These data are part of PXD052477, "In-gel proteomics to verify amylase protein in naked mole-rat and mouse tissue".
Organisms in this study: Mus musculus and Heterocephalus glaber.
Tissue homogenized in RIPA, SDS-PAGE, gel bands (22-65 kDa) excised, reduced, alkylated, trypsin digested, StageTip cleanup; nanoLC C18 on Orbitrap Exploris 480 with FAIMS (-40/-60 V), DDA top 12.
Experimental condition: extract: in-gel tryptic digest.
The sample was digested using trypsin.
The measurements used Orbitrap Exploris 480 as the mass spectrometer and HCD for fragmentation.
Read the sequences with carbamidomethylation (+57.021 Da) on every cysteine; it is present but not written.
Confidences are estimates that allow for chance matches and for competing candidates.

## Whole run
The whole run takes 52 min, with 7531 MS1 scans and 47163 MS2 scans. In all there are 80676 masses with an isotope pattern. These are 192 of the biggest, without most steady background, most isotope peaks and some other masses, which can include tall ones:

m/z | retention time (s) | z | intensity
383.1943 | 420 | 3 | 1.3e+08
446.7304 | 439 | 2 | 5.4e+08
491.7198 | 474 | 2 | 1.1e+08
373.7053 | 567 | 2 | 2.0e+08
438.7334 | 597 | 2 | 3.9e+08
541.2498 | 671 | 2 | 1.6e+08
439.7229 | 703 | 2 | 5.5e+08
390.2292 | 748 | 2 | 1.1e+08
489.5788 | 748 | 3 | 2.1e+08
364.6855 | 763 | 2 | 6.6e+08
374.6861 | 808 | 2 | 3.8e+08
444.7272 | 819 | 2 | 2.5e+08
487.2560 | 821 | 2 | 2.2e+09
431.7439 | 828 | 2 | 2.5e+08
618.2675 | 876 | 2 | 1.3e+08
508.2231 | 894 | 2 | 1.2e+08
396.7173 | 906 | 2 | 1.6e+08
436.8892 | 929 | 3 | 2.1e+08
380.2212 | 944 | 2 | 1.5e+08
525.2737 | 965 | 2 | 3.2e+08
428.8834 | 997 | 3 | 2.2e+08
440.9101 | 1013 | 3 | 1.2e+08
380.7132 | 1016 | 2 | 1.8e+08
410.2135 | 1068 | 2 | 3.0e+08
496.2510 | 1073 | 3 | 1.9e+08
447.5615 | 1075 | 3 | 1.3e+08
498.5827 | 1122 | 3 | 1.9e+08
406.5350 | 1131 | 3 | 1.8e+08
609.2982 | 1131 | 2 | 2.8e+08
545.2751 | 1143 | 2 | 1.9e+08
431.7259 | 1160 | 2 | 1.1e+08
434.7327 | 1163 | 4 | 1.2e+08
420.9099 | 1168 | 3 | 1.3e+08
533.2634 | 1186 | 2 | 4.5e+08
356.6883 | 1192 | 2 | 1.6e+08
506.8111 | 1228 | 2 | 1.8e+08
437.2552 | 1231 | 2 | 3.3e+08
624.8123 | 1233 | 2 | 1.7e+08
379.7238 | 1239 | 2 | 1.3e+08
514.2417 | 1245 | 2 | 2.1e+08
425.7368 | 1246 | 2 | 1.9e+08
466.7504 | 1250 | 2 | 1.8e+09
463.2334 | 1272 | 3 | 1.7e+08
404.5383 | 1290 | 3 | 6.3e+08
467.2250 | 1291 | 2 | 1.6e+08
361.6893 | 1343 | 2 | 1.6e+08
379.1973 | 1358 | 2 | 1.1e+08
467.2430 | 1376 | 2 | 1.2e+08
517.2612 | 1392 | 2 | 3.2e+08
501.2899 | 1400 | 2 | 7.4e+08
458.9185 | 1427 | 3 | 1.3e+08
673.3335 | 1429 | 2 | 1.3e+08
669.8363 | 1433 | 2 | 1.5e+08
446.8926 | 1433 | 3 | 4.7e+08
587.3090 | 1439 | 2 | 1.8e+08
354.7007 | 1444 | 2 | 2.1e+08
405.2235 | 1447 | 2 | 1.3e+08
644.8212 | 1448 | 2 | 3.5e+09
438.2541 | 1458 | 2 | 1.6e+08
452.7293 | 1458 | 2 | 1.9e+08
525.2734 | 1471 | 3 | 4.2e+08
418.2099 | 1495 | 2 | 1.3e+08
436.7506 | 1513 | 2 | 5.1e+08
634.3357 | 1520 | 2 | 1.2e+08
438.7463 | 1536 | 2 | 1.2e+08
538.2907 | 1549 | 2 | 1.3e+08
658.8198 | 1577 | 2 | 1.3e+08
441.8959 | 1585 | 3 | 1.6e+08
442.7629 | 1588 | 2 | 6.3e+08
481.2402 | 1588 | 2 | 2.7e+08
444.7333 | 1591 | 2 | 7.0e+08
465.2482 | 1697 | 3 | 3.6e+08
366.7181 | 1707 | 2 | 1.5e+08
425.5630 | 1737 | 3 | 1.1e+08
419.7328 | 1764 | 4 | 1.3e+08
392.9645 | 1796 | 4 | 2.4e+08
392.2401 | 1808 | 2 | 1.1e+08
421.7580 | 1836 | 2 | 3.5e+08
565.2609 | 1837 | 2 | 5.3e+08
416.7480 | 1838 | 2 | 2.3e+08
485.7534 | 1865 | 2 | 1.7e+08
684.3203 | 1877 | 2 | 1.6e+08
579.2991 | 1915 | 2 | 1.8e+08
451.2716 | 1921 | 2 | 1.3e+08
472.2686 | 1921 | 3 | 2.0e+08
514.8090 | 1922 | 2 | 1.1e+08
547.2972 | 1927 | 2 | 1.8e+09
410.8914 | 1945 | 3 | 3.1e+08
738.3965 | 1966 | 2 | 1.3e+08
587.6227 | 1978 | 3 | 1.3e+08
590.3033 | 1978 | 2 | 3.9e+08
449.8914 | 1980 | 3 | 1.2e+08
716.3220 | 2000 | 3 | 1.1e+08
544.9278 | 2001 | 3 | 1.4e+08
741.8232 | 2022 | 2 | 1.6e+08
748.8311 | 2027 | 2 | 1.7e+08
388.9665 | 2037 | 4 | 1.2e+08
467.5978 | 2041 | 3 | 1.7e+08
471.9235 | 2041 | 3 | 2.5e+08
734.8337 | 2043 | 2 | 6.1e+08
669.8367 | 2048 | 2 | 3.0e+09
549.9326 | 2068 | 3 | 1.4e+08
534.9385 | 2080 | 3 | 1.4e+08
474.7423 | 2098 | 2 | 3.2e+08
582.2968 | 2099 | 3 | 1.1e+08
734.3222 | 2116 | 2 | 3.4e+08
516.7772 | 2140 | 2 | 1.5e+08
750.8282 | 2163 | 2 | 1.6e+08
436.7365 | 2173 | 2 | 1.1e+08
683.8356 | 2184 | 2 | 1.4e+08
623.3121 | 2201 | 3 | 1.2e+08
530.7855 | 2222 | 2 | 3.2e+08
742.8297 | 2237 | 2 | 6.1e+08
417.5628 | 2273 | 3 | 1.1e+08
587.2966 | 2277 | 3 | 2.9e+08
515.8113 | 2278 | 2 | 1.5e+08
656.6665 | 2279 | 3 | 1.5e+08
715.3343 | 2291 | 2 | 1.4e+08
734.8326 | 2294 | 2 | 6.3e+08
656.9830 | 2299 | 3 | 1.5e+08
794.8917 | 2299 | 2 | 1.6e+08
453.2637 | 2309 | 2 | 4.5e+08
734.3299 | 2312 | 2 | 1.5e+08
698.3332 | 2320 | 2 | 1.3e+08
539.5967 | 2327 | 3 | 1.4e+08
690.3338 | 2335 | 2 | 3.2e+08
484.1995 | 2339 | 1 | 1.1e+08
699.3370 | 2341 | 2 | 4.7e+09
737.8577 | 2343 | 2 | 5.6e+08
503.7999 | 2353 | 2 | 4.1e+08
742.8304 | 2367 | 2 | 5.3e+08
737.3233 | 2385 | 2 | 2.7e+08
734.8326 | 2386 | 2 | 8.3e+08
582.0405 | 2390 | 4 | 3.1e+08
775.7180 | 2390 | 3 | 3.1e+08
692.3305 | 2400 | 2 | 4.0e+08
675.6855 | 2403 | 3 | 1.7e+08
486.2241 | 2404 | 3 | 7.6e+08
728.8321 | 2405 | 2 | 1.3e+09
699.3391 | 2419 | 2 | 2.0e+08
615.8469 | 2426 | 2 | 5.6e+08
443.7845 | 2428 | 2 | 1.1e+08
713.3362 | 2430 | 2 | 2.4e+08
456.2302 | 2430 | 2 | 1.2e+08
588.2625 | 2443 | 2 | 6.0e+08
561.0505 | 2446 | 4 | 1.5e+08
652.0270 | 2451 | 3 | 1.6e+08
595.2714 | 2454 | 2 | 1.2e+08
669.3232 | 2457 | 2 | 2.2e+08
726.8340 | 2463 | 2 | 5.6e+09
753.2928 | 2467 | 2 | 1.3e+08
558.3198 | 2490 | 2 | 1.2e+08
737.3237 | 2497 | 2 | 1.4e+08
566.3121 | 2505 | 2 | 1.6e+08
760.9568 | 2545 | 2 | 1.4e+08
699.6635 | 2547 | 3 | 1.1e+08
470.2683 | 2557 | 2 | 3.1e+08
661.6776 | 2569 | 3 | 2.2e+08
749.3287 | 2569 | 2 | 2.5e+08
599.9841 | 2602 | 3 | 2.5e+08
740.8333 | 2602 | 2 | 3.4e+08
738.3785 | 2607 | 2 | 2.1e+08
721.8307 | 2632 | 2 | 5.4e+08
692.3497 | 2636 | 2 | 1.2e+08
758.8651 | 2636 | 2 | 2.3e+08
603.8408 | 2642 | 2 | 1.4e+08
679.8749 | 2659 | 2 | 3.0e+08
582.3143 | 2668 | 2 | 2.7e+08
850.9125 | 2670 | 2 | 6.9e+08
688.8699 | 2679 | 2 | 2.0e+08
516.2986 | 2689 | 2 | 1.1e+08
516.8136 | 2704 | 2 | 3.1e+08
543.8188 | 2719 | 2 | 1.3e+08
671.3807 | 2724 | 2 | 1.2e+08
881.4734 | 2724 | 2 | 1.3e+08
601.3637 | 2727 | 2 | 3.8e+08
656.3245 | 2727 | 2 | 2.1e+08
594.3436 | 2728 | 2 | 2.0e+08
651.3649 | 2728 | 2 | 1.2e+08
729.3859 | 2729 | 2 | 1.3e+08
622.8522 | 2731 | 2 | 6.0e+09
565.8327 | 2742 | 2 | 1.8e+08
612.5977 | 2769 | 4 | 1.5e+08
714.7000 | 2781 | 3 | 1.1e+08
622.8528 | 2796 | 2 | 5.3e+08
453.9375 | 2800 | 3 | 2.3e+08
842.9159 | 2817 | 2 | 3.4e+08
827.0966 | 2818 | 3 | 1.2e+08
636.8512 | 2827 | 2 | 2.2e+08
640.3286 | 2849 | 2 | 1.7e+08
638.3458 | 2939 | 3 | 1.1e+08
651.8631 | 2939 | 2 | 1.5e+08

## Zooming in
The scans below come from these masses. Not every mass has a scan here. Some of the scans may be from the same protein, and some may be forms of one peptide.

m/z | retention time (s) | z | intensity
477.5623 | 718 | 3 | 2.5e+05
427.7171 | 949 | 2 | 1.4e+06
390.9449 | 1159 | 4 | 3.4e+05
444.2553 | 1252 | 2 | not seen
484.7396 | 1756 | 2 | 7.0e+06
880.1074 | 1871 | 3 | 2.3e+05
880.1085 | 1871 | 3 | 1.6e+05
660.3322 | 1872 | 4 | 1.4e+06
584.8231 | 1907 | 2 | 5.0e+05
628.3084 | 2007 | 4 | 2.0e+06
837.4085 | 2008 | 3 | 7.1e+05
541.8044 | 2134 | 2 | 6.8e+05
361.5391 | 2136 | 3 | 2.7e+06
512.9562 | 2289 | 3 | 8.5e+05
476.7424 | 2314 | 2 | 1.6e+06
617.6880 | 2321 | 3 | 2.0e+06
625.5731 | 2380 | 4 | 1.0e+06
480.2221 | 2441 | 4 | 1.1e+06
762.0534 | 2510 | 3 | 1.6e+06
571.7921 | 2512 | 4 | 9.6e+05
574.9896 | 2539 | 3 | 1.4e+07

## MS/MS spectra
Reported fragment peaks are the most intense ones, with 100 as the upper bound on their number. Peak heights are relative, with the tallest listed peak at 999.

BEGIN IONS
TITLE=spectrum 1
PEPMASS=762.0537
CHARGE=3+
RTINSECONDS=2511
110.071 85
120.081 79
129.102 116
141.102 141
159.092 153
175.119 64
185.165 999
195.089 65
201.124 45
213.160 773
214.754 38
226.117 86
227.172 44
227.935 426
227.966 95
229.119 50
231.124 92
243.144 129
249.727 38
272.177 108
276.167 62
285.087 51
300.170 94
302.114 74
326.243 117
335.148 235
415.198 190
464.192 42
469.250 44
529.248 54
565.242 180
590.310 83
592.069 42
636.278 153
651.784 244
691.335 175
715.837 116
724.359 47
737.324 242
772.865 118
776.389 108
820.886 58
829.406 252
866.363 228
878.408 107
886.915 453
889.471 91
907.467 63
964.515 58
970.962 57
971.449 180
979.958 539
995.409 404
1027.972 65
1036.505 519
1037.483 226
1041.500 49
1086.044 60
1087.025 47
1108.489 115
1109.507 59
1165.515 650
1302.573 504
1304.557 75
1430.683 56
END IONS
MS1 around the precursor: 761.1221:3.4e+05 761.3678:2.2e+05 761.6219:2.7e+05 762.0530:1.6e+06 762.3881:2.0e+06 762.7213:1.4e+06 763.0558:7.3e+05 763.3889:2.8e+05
Ranked matches:
#1 LVLWDINKHGIEETATECR 99%
Identified fragments:
175.119 → y1
335.148 → y2
464.192 → y3
565.242 → y4
636.278 → y5
737.324 → y6
866.363 → y7
995.409 → y8
1108.489 → y9
1165.515 → y10
1302.573 → y11
651.784 → y11^2
1430.683 → y12
715.837 → y12^2
772.865 → y13^2
829.406 → y14^2
886.915 → y15^2
979.958 → y16^2
1036.505 → y17^2
691.335 → y17^3
1086.044 → y18^2
724.359 → y18^3
213.160 → b2
326.243 → b3
820.886 → y14-NH3^2
878.408 → y15-NH3^2
970.962 → y16-H2O^2
971.449 → y16-NH3^2
1027.972 → y17-NH3^2
185.165 → a2
195.089 → int HG
201.124 → int DI-CO
229.119 → int DI
243.144 → int NK
272.177 → int LW-CO
300.170 → int LW
302.114 → int WD
415.198 → int LWD
110.071 → immonium H
159.092 → immonium W

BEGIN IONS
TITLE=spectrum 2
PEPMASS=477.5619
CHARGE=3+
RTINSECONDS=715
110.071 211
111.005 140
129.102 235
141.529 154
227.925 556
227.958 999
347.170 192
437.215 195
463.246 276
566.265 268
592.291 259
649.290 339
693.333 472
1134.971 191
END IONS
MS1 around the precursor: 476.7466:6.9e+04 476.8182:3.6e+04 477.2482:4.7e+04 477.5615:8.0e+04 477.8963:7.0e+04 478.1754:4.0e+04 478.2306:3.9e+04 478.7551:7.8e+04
Ranked matches:
#1 HGIEETATECRK 90%
Identified fragments:
463.246 → y3
592.291 → y4
693.333 → y5
347.170 → y5^2
437.215 → b4
566.265 → b5
129.102 → y1-H2O
649.290 → b6-H2O
110.071 → immonium H

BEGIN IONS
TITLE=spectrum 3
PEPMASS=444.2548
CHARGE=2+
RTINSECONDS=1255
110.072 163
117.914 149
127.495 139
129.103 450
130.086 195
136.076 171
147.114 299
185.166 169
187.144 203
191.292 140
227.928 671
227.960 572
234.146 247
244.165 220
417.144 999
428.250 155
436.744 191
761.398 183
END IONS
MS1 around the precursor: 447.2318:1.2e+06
Ranked matches: no reliable match

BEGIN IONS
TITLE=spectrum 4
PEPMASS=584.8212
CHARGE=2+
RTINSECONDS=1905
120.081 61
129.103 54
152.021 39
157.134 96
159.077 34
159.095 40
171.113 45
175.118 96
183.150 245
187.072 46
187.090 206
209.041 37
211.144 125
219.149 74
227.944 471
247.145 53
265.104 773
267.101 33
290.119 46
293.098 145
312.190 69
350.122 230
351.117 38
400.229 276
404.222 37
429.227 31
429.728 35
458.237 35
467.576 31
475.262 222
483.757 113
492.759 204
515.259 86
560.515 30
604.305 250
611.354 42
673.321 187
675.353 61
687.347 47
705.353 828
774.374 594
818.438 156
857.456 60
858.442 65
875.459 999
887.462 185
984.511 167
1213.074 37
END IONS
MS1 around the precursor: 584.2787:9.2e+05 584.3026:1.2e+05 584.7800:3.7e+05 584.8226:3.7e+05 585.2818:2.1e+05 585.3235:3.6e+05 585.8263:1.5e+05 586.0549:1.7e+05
Ranked matches:
#1 ALPLTSADGPAR 99%
Identified fragments:
175.118 → y1
400.229 → y4
515.259 → y5
673.321 → y7
774.374 → y8
887.462 → y9
984.511 → y10
492.759 → y10^2
483.757 → y10-H2O^2
157.134 → a2
312.190 → int PLT

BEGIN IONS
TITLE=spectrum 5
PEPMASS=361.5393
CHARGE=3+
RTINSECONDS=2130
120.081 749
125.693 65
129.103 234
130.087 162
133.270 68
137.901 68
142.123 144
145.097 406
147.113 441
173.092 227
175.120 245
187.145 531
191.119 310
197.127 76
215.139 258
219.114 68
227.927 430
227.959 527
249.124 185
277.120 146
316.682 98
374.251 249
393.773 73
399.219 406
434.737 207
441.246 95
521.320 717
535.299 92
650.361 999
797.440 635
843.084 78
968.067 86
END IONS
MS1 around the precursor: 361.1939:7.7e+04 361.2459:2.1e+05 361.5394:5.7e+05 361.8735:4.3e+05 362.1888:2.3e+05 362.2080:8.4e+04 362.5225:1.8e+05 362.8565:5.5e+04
Ranked matches:
#1 LTAFEFAKR 99%
Identified fragments:
175.120 → y1
374.251 → y3
521.320 → y4
650.361 → y5
399.219 → y6^2
434.737 → y7^2
215.139 → b2
316.682 → y5-H2O^2
197.127 → b2-H2O
187.145 → a2
145.097 → int TA-CO
173.092 → int TA
191.119 → int AF-CO
219.114 → int AF
249.124 → int FE-CO
277.120 → int FE
120.081 → immonium F

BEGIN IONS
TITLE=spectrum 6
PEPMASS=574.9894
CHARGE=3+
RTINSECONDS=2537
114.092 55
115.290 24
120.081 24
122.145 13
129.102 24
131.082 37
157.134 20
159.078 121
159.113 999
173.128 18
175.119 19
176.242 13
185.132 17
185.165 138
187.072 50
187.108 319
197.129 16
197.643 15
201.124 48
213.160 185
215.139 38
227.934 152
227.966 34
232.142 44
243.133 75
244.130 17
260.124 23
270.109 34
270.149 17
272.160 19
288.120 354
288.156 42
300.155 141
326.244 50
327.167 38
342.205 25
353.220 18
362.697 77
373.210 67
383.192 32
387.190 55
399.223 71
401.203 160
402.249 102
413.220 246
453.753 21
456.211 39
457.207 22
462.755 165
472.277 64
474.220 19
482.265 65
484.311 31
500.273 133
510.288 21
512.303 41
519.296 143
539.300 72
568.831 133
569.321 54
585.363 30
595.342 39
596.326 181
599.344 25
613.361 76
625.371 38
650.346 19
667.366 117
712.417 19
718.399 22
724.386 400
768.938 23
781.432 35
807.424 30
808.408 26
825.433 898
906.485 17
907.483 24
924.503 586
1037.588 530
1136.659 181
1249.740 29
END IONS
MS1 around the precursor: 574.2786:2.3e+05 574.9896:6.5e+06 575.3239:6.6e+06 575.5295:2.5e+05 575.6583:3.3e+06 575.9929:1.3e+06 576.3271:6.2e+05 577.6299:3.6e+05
Ranked matches:
#1 SVTGEIVLVTGAGHGIGR 99%
Identified fragments:
175.119 → y1
232.142 → y2
402.249 → y4
539.300 → y5
596.326 → y6
667.366 → y7
724.386 → y8
362.697 → y8^2
825.433 → y9
413.220 → y9^2
924.503 → y10
462.755 → y10^2
1037.588 → y11
519.296 → y11^2
1136.659 → y12
568.831 → y12^2
1249.740 → y13
625.371 → y13^2
718.399 → y15^2
187.108 → b2
288.156 → b3
474.220 → b5
807.424 → y9-H2O
808.408 → y9-NH3
906.485 → y10-H2O
907.483 → y10-NH3
453.753 → y10-H2O^2
510.288 → y11-H2O^2
327.167 → b4-H2O
456.211 → b5-H2O
159.113 → a2
131.082 → int TG-CO
159.078 → int TG
173.128 → int VT-CO
185.165 → int IV-CO
187.072 → int GE
201.124 → int VT
213.160 → int IV
215.139 → int EI-CO
243.133 → int EI
270.109 → int TGE-H2O
288.120 → int TGE
300.155 → int GEI
326.244 → int IVL
342.205 → int EIV
387.190 → int VTGE
399.223 → int GEIV
401.203 → int TGEI

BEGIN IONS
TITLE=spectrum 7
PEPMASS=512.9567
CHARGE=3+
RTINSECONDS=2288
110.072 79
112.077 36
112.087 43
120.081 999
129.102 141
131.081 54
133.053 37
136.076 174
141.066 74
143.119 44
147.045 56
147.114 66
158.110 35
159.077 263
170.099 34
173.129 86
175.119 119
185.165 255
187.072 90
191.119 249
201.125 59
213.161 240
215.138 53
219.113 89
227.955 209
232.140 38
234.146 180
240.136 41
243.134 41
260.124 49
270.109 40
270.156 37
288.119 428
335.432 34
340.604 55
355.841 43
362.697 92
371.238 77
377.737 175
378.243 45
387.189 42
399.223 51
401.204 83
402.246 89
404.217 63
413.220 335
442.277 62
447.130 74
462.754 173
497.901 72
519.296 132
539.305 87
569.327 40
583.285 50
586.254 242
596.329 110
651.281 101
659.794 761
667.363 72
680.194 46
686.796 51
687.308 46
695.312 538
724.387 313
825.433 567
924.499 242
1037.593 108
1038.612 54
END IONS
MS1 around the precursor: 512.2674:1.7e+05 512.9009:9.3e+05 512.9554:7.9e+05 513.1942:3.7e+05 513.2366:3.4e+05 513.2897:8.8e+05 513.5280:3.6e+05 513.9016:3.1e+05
Against scan 6, this peptide measures about 186.10 Da lighter. The peaks in common include scan 6's y8, y8^2, y9, y9^2, y10, y10^2, y11 and y11^2. Moved by the same mass: scan 6's b5 to 288.119 (b3 here).
Ranked matches:
#1 TGEIVLVTGAGHGIGR 99%
Identified fragments:
175.119 → y1
232.140 → y2
402.246 → y4
539.305 → y5
270.156 → y5^2
596.329 → y6
667.363 → y7
724.387 → y8
362.697 → y8^2
825.433 → y9
413.220 → y9^2
924.499 → y10
462.754 → y10^2
1037.593 → y11
519.296 → y11^2
159.077 → b2
288.119 → b3
401.204 → b4
404.217 → y9-H2O^2
141.066 → b2-H2O
270.109 → b3-H2O
131.081 → a2
260.124 → a3
399.223 → int GEIV
110.072 → immonium H
112.087 → immonium R-NH3

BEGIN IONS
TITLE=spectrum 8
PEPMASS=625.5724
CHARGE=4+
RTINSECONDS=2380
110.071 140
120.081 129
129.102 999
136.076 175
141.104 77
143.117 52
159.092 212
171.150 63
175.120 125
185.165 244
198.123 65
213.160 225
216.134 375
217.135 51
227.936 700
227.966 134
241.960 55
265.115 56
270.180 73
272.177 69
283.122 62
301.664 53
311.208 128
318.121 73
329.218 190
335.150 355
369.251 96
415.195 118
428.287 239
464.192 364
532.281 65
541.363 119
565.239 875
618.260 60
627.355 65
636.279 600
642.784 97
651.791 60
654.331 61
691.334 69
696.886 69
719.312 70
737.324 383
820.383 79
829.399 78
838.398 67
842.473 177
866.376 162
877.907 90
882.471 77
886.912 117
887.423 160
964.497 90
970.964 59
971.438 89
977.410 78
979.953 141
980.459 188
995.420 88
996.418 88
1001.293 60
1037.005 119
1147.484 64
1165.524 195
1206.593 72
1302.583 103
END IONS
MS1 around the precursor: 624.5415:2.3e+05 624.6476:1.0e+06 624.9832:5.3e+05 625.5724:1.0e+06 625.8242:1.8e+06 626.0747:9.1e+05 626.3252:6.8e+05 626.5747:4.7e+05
Against scan 1, this peptide measures about 215.12 Da heavier. Recurring here: scan 1's y8, y10, y11, y11^2, y14^2, y15^2, y16^2 and y17^3. Moved by the same mass: that scan's b2 to 428.287 (b4 here), b3 to 541.363 (b5 here).
Ranked matches:
#1 SKLVLWDINKHGIEETATECR 99%
Identified fragments:
175.120 → y1
335.150 → y2
464.192 → y3
565.239 → y4
283.122 → y4^2
636.279 → y5
737.324 → y6
866.376 → y7
995.420 → y8
1165.524 → y10
1302.583 → y11
651.791 → y11^2
829.399 → y14^2
886.912 → y15^2
979.953 → y16^2
691.334 → y17^3
216.134 → b2
329.218 → b3
428.287 → b4
541.363 → b5
842.473 → b7
318.121 → y2-NH3
618.260 → y5-H2O
719.312 → y6-H2O
977.410 → y8-H2O
1147.484 → y10-H2O
642.784 → y11-H2O^2
820.383 → y14-H2O^2
877.907 → y15-H2O^2
970.964 → y16-H2O^2
971.438 → y16-NH3^2
198.123 → b2-H2O
311.208 → b3-H2O
185.165 → int LV-CO
213.160 → int LV
415.195 → int LWD
110.071 → immonium H
159.092 → immonium W
980.459 → y16^2 iso1
996.418 → y8 iso1

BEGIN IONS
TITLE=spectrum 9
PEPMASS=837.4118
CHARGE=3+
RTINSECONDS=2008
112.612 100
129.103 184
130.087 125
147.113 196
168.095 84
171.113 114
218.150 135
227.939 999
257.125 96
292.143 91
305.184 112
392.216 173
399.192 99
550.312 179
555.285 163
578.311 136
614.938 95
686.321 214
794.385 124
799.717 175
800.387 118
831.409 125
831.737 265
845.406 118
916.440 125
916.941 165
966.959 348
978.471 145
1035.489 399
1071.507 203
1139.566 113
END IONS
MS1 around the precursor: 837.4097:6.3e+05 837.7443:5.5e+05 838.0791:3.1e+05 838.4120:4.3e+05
Ranked matches:
#1 LGAQAHTFVVDCSNREGIYSSAK 90%
Identified fragments:
147.113 → y1
218.150 → y2
305.184 → y3
392.216 → y4
555.285 → y5
686.321 → y12^2
916.440 → y16^2
966.959 → y17^2
1035.489 → y18^2
799.717 → y22^3
171.113 → b2
578.311 → b6
1139.566 → b11
978.471 → b18^2
129.103 → y1-H2O
130.087 → y1-NH3
550.312 → a6
831.409 → precursor-H2O^3
831.737 → precursor-NH3^3
257.125 → int GAQ
916.941 → y16^2 iso1

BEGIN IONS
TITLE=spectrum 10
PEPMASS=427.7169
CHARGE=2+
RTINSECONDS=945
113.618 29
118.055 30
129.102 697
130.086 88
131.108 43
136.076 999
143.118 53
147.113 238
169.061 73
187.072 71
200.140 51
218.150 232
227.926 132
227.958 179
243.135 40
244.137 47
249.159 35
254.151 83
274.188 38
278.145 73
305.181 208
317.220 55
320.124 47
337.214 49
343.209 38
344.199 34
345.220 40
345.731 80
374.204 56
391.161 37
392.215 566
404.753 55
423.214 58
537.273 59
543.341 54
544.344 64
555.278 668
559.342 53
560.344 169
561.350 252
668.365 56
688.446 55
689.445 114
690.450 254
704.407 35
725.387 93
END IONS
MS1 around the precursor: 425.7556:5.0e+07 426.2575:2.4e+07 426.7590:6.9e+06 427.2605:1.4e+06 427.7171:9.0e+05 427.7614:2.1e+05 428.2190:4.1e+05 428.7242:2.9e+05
Against scan 9, this peptide measures about 1655.79 Da lighter. Shared peaks include that scan's y1, y2, y3, y4 and y5.
Ranked matches:
#1 EGIYSSAK 99%
Identified fragments:
147.113 → y1
218.150 → y2
305.181 → y3
392.215 → y4
555.278 → y5
278.145 → y5^2
668.365 → y6
725.387 → y7
187.072 → b2
129.102 → y1-H2O
130.086 → y1-NH3
200.140 → y2-H2O
374.204 → y4-H2O
537.273 → y5-H2O
169.061 → b2-H2O
136.076 → immonium Y

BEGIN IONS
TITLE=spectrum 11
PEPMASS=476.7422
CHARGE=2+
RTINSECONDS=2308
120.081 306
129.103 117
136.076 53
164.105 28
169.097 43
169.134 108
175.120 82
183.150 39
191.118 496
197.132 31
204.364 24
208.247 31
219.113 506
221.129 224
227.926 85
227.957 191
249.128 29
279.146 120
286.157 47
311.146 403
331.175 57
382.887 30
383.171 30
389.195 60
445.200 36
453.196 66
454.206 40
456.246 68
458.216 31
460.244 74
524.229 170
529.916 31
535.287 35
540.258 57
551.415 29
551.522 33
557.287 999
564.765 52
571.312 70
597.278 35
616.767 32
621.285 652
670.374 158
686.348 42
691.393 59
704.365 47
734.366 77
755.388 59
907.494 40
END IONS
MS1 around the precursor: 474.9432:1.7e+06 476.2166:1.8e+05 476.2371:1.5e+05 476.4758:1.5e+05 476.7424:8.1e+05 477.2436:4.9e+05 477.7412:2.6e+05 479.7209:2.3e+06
Ranked matches:
#1 AFLPAMM(+15.99)R 55%
#2 AFLPAM(+15.99)MR 40%
Identified fragments for the first candidate:
175.120 → y1
453.196 → y3
524.229 → y4
621.285 → y5
311.146 → y5^2
734.366 → y6
219.113 → b2
389.195 → y3-CH4SO
557.287 → y5-CH4SO
279.146 → y5-CH4SO^2
670.374 → y6-CH4SO
191.118 → a2
169.097 → int PA
120.081 → immonium F

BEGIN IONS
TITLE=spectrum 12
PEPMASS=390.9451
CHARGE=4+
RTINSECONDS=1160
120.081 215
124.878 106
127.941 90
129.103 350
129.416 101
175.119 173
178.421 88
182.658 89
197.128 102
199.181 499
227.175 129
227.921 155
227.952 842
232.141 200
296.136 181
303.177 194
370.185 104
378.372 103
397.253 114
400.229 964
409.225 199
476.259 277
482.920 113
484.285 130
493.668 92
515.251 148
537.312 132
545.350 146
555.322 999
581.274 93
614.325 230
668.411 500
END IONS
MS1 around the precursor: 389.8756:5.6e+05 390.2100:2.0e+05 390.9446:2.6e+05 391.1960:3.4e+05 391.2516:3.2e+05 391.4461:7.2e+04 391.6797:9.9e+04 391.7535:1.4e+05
Ranked matches: unassigned

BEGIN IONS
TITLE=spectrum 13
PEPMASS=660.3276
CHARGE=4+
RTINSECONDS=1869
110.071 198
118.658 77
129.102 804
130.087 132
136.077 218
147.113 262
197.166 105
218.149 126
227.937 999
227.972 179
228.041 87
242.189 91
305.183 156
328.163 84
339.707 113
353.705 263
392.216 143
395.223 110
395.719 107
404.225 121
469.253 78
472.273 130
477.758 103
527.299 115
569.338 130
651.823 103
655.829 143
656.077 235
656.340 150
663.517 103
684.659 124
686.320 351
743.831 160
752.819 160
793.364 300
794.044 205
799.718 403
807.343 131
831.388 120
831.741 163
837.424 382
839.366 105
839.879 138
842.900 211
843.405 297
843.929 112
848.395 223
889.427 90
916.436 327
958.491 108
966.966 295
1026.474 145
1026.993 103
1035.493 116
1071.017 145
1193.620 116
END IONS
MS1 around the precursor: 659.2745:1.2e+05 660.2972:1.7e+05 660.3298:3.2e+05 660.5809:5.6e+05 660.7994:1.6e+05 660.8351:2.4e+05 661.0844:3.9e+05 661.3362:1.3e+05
Compared with scan 9, this peptide measures about 128.07 Da heavier. Shared peaks include scan 9's y2, y3, y4, y12^2, y16^2, y17^2, y18^2 and y22^3.
Ranked matches:
#1 KLGAQAHTFVVDCSNREGIYSSAK 90%
Identified fragments:
147.113 → y1
218.149 → y2
305.183 → y3
392.216 → y4
686.320 → y12^2
743.831 → y13^2
793.364 → y14^2
842.900 → y15^2
916.436 → y16^2
966.966 → y17^2
1035.493 → y18^2
1071.017 → y19^2
799.718 → y22^3
837.424 → y23^3
242.189 → b2
569.338 → b6
353.705 → b7^2
404.225 → b8^2
477.758 → b9^2
527.299 → b10^2
831.388 → b23^3
129.102 → y1-H2O
130.087 → y1-NH3
1026.474 → y18-H2O^2
1026.993 → y18-NH3^2
395.223 → b8-H2O^2
395.719 → b8-NH3^2
469.253 → b9-NH3^2
655.829 → precursor-H2O^4
656.077 → precursor-NH3^4
328.163 → int GAQA
110.071 → immonium H
136.077 → immonium Y
843.405 → y15^2 iso1

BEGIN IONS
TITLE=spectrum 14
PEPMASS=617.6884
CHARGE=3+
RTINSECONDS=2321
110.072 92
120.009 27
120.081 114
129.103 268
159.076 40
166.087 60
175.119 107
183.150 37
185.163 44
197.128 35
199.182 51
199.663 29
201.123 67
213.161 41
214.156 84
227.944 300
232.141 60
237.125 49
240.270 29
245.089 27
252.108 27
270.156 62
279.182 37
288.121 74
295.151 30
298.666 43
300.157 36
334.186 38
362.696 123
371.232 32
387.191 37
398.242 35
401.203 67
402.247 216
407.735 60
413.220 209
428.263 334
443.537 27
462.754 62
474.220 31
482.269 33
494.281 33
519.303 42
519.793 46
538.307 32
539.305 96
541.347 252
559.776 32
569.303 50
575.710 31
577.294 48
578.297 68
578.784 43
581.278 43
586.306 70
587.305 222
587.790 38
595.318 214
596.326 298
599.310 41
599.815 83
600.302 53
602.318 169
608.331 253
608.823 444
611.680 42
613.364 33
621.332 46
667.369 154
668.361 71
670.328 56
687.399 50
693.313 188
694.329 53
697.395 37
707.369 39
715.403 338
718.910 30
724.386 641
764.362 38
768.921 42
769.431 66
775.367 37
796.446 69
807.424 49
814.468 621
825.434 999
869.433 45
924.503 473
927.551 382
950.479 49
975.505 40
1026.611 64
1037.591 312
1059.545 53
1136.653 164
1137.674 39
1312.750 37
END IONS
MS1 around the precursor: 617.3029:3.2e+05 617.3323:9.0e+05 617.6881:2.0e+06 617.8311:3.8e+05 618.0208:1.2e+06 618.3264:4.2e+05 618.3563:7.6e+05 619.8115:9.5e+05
Relative to scan 6, this peptide measures about 128.10 Da heavier. Recurring here: scan 6's y8^2, y9, y9^2, y10, y10^2, y11, y11^2 and y12. Moved by the same mass: that scan's b5 to 602.318 (b6 here).
Ranked matches:
#1 KSVTGEIVLVTGAGHGIGR 99%
Identified fragments:
175.119 → y1
232.141 → y2
402.247 → y4
539.305 → y5
270.156 → y5^2
596.326 → y6
298.666 → y6^2
667.369 → y7
334.186 → y7^2
724.386 → y8
362.696 → y8^2
825.434 → y9
413.220 → y9^2
924.503 → y10
462.754 → y10^2
1037.591 → y11
519.303 → y11^2
1136.653 → y12
768.921 → y16^2
602.318 → b6
715.403 → b7
814.468 → b8
407.735 → b8^2
927.551 → b9
1026.611 → b10
1312.750 → b14
807.424 → y9-H2O
398.242 → b4-H2O
697.395 → b7-H2O
687.399 → a7
611.680 → precursor-H2O^3
159.076 → int TG
185.163 → int IV-CO
201.123 → int VT
213.161 → int IV
252.108 → int GHG
288.121 → int TGE
300.157 → int GEI
371.232 → int LVTG
401.203 → int TGEI
110.072 → immonium H

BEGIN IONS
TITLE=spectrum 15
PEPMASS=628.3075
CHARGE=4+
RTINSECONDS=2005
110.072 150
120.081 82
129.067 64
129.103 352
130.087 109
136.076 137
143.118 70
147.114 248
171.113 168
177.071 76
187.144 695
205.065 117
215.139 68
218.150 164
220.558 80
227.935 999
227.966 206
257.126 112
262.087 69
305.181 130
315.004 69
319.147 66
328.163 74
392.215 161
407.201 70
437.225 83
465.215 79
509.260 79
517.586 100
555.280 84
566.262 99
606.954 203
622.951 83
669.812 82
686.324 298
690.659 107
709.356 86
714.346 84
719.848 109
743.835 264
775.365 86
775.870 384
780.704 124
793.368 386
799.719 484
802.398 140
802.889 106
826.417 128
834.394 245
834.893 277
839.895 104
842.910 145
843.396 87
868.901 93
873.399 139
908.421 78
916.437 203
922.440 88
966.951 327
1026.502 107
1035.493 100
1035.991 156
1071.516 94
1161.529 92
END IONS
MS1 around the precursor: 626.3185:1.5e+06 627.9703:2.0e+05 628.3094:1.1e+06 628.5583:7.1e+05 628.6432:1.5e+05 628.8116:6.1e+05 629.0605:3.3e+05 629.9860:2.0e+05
The same neutral mass as scan 9, in a different charge state and at about the same time. The peaks in common include that scan's y3, y4, y5, y12^2, y16^2, y17^2, y18^2 and y22^3.
Ranked matches:
#1 LGAQAHTFVVDCSNREGIYSSAK 99%
Identified fragments:
147.114 → y1
218.150 → y2
305.181 → y3
392.215 → y4
555.280 → y5
686.324 → y12^2
743.835 → y13^2
793.368 → y14^2
842.910 → y15^2
916.437 → y16^2
966.951 → y17^2
1035.493 → y18^2
690.659 → y18^3
714.346 → y19^3
780.704 → y21^3
799.719 → y22^3
171.113 → b2
826.417 → b8
129.103 → y1-H2O
130.087 → y1-NH3
834.394 → y15-NH3^2
1026.502 → y18-H2O^2
1161.529 → y21-H2O^2
143.118 → a2
129.067 → int GA
257.126 → int GAQ
328.163 → int GAQA
110.072 → immonium H
120.081 → immonium F
136.076 → immonium Y
834.893 → y15-NH3^2 iso1
1035.991 → y18^2 iso1

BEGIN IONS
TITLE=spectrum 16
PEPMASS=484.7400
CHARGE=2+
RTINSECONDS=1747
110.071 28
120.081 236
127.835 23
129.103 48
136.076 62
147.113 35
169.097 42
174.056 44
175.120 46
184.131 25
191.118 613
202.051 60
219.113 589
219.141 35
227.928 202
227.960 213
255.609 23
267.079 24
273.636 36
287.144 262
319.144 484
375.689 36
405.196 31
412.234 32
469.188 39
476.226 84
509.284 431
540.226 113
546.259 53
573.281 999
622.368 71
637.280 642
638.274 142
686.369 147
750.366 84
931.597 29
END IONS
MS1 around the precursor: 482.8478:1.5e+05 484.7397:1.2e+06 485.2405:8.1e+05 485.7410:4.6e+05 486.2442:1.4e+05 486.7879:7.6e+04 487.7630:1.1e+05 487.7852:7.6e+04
Ranked matches:
#1 AFLPAM(+15.99)M(+15.99)R 99%
Identified fragments:
175.120 → y1
469.188 → y3
540.226 → y4
637.280 → y5
319.144 → y5^2
750.366 → y6
375.689 → y6^2
219.113 → b2
405.196 → y3-CH4SO
573.281 → y5-CH4SO
287.144 → y5-CH4SO^2
686.369 → y6-CH4SO
191.118 → a2
476.226 → precursor-NH3^2
169.097 → int PA
120.081 → immonium F

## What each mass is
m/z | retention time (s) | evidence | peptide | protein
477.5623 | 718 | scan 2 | HGIEETATECRK | HSD17B11
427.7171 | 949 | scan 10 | EGIYSSAK | HSD17B11
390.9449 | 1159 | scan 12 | unknown | -
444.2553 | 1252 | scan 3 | unknown | -
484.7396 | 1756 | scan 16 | AFLPAM(+15.99)M(+15.99)R | HSD17B11
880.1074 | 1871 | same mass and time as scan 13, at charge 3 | KLGAQAHTFVVDCSNREGIYSSAK | HSD17B11
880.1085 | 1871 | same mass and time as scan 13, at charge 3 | KLGAQAHTFVVDCSNREGIYSSAK | HSD17B11
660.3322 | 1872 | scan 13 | KLGAQAHTFVVDCSNREGIYSSAK | HSD17B11
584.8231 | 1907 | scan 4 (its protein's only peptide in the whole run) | ALPLTSADGPAR | Histone H1x (G5BC43) (rests on one peptide)
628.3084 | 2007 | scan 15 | LGAQAHTFVVDCSNREGIYSSAK | HSD17B11
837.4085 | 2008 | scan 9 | LGAQAHTFVVDCSNREGIYSSAK | HSD17B11
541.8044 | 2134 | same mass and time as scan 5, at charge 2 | LTAFEFAKR | HSD17B11
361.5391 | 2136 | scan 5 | LTAFEFAKR | HSD17B11
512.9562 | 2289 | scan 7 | TGEIVLVTGAGHGIGR | HSD17B11
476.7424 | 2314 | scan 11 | AFLPAMM(+15.99)R (site uncertain) | HSD17B11
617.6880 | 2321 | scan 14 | KSVTGEIVLVTGAGHGIGR | HSD17B11
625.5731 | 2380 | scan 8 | SKLVLWDINKHGIEETATECR | HSD17B11
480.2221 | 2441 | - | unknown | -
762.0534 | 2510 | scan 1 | LVLWDINKHGIEETATECR | HSD17B11
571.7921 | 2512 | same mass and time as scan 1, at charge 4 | LVLWDINKHGIEETATECR | HSD17B11
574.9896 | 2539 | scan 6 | SVTGEIVLVTGAGHGIGR | HSD17B11

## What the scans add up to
- Scans 1, 2, 5, 6, 7, 8, 9, 10, 11, 13, 14, 15 and 16: 11 peptides of Estradiol 17-beta-dehydrogenase 11 (HSD17B11, G5BSU9, Heterocephalus glaber). These scans cover residues 32-59, 61-105 and 154-161 of its 300 residues.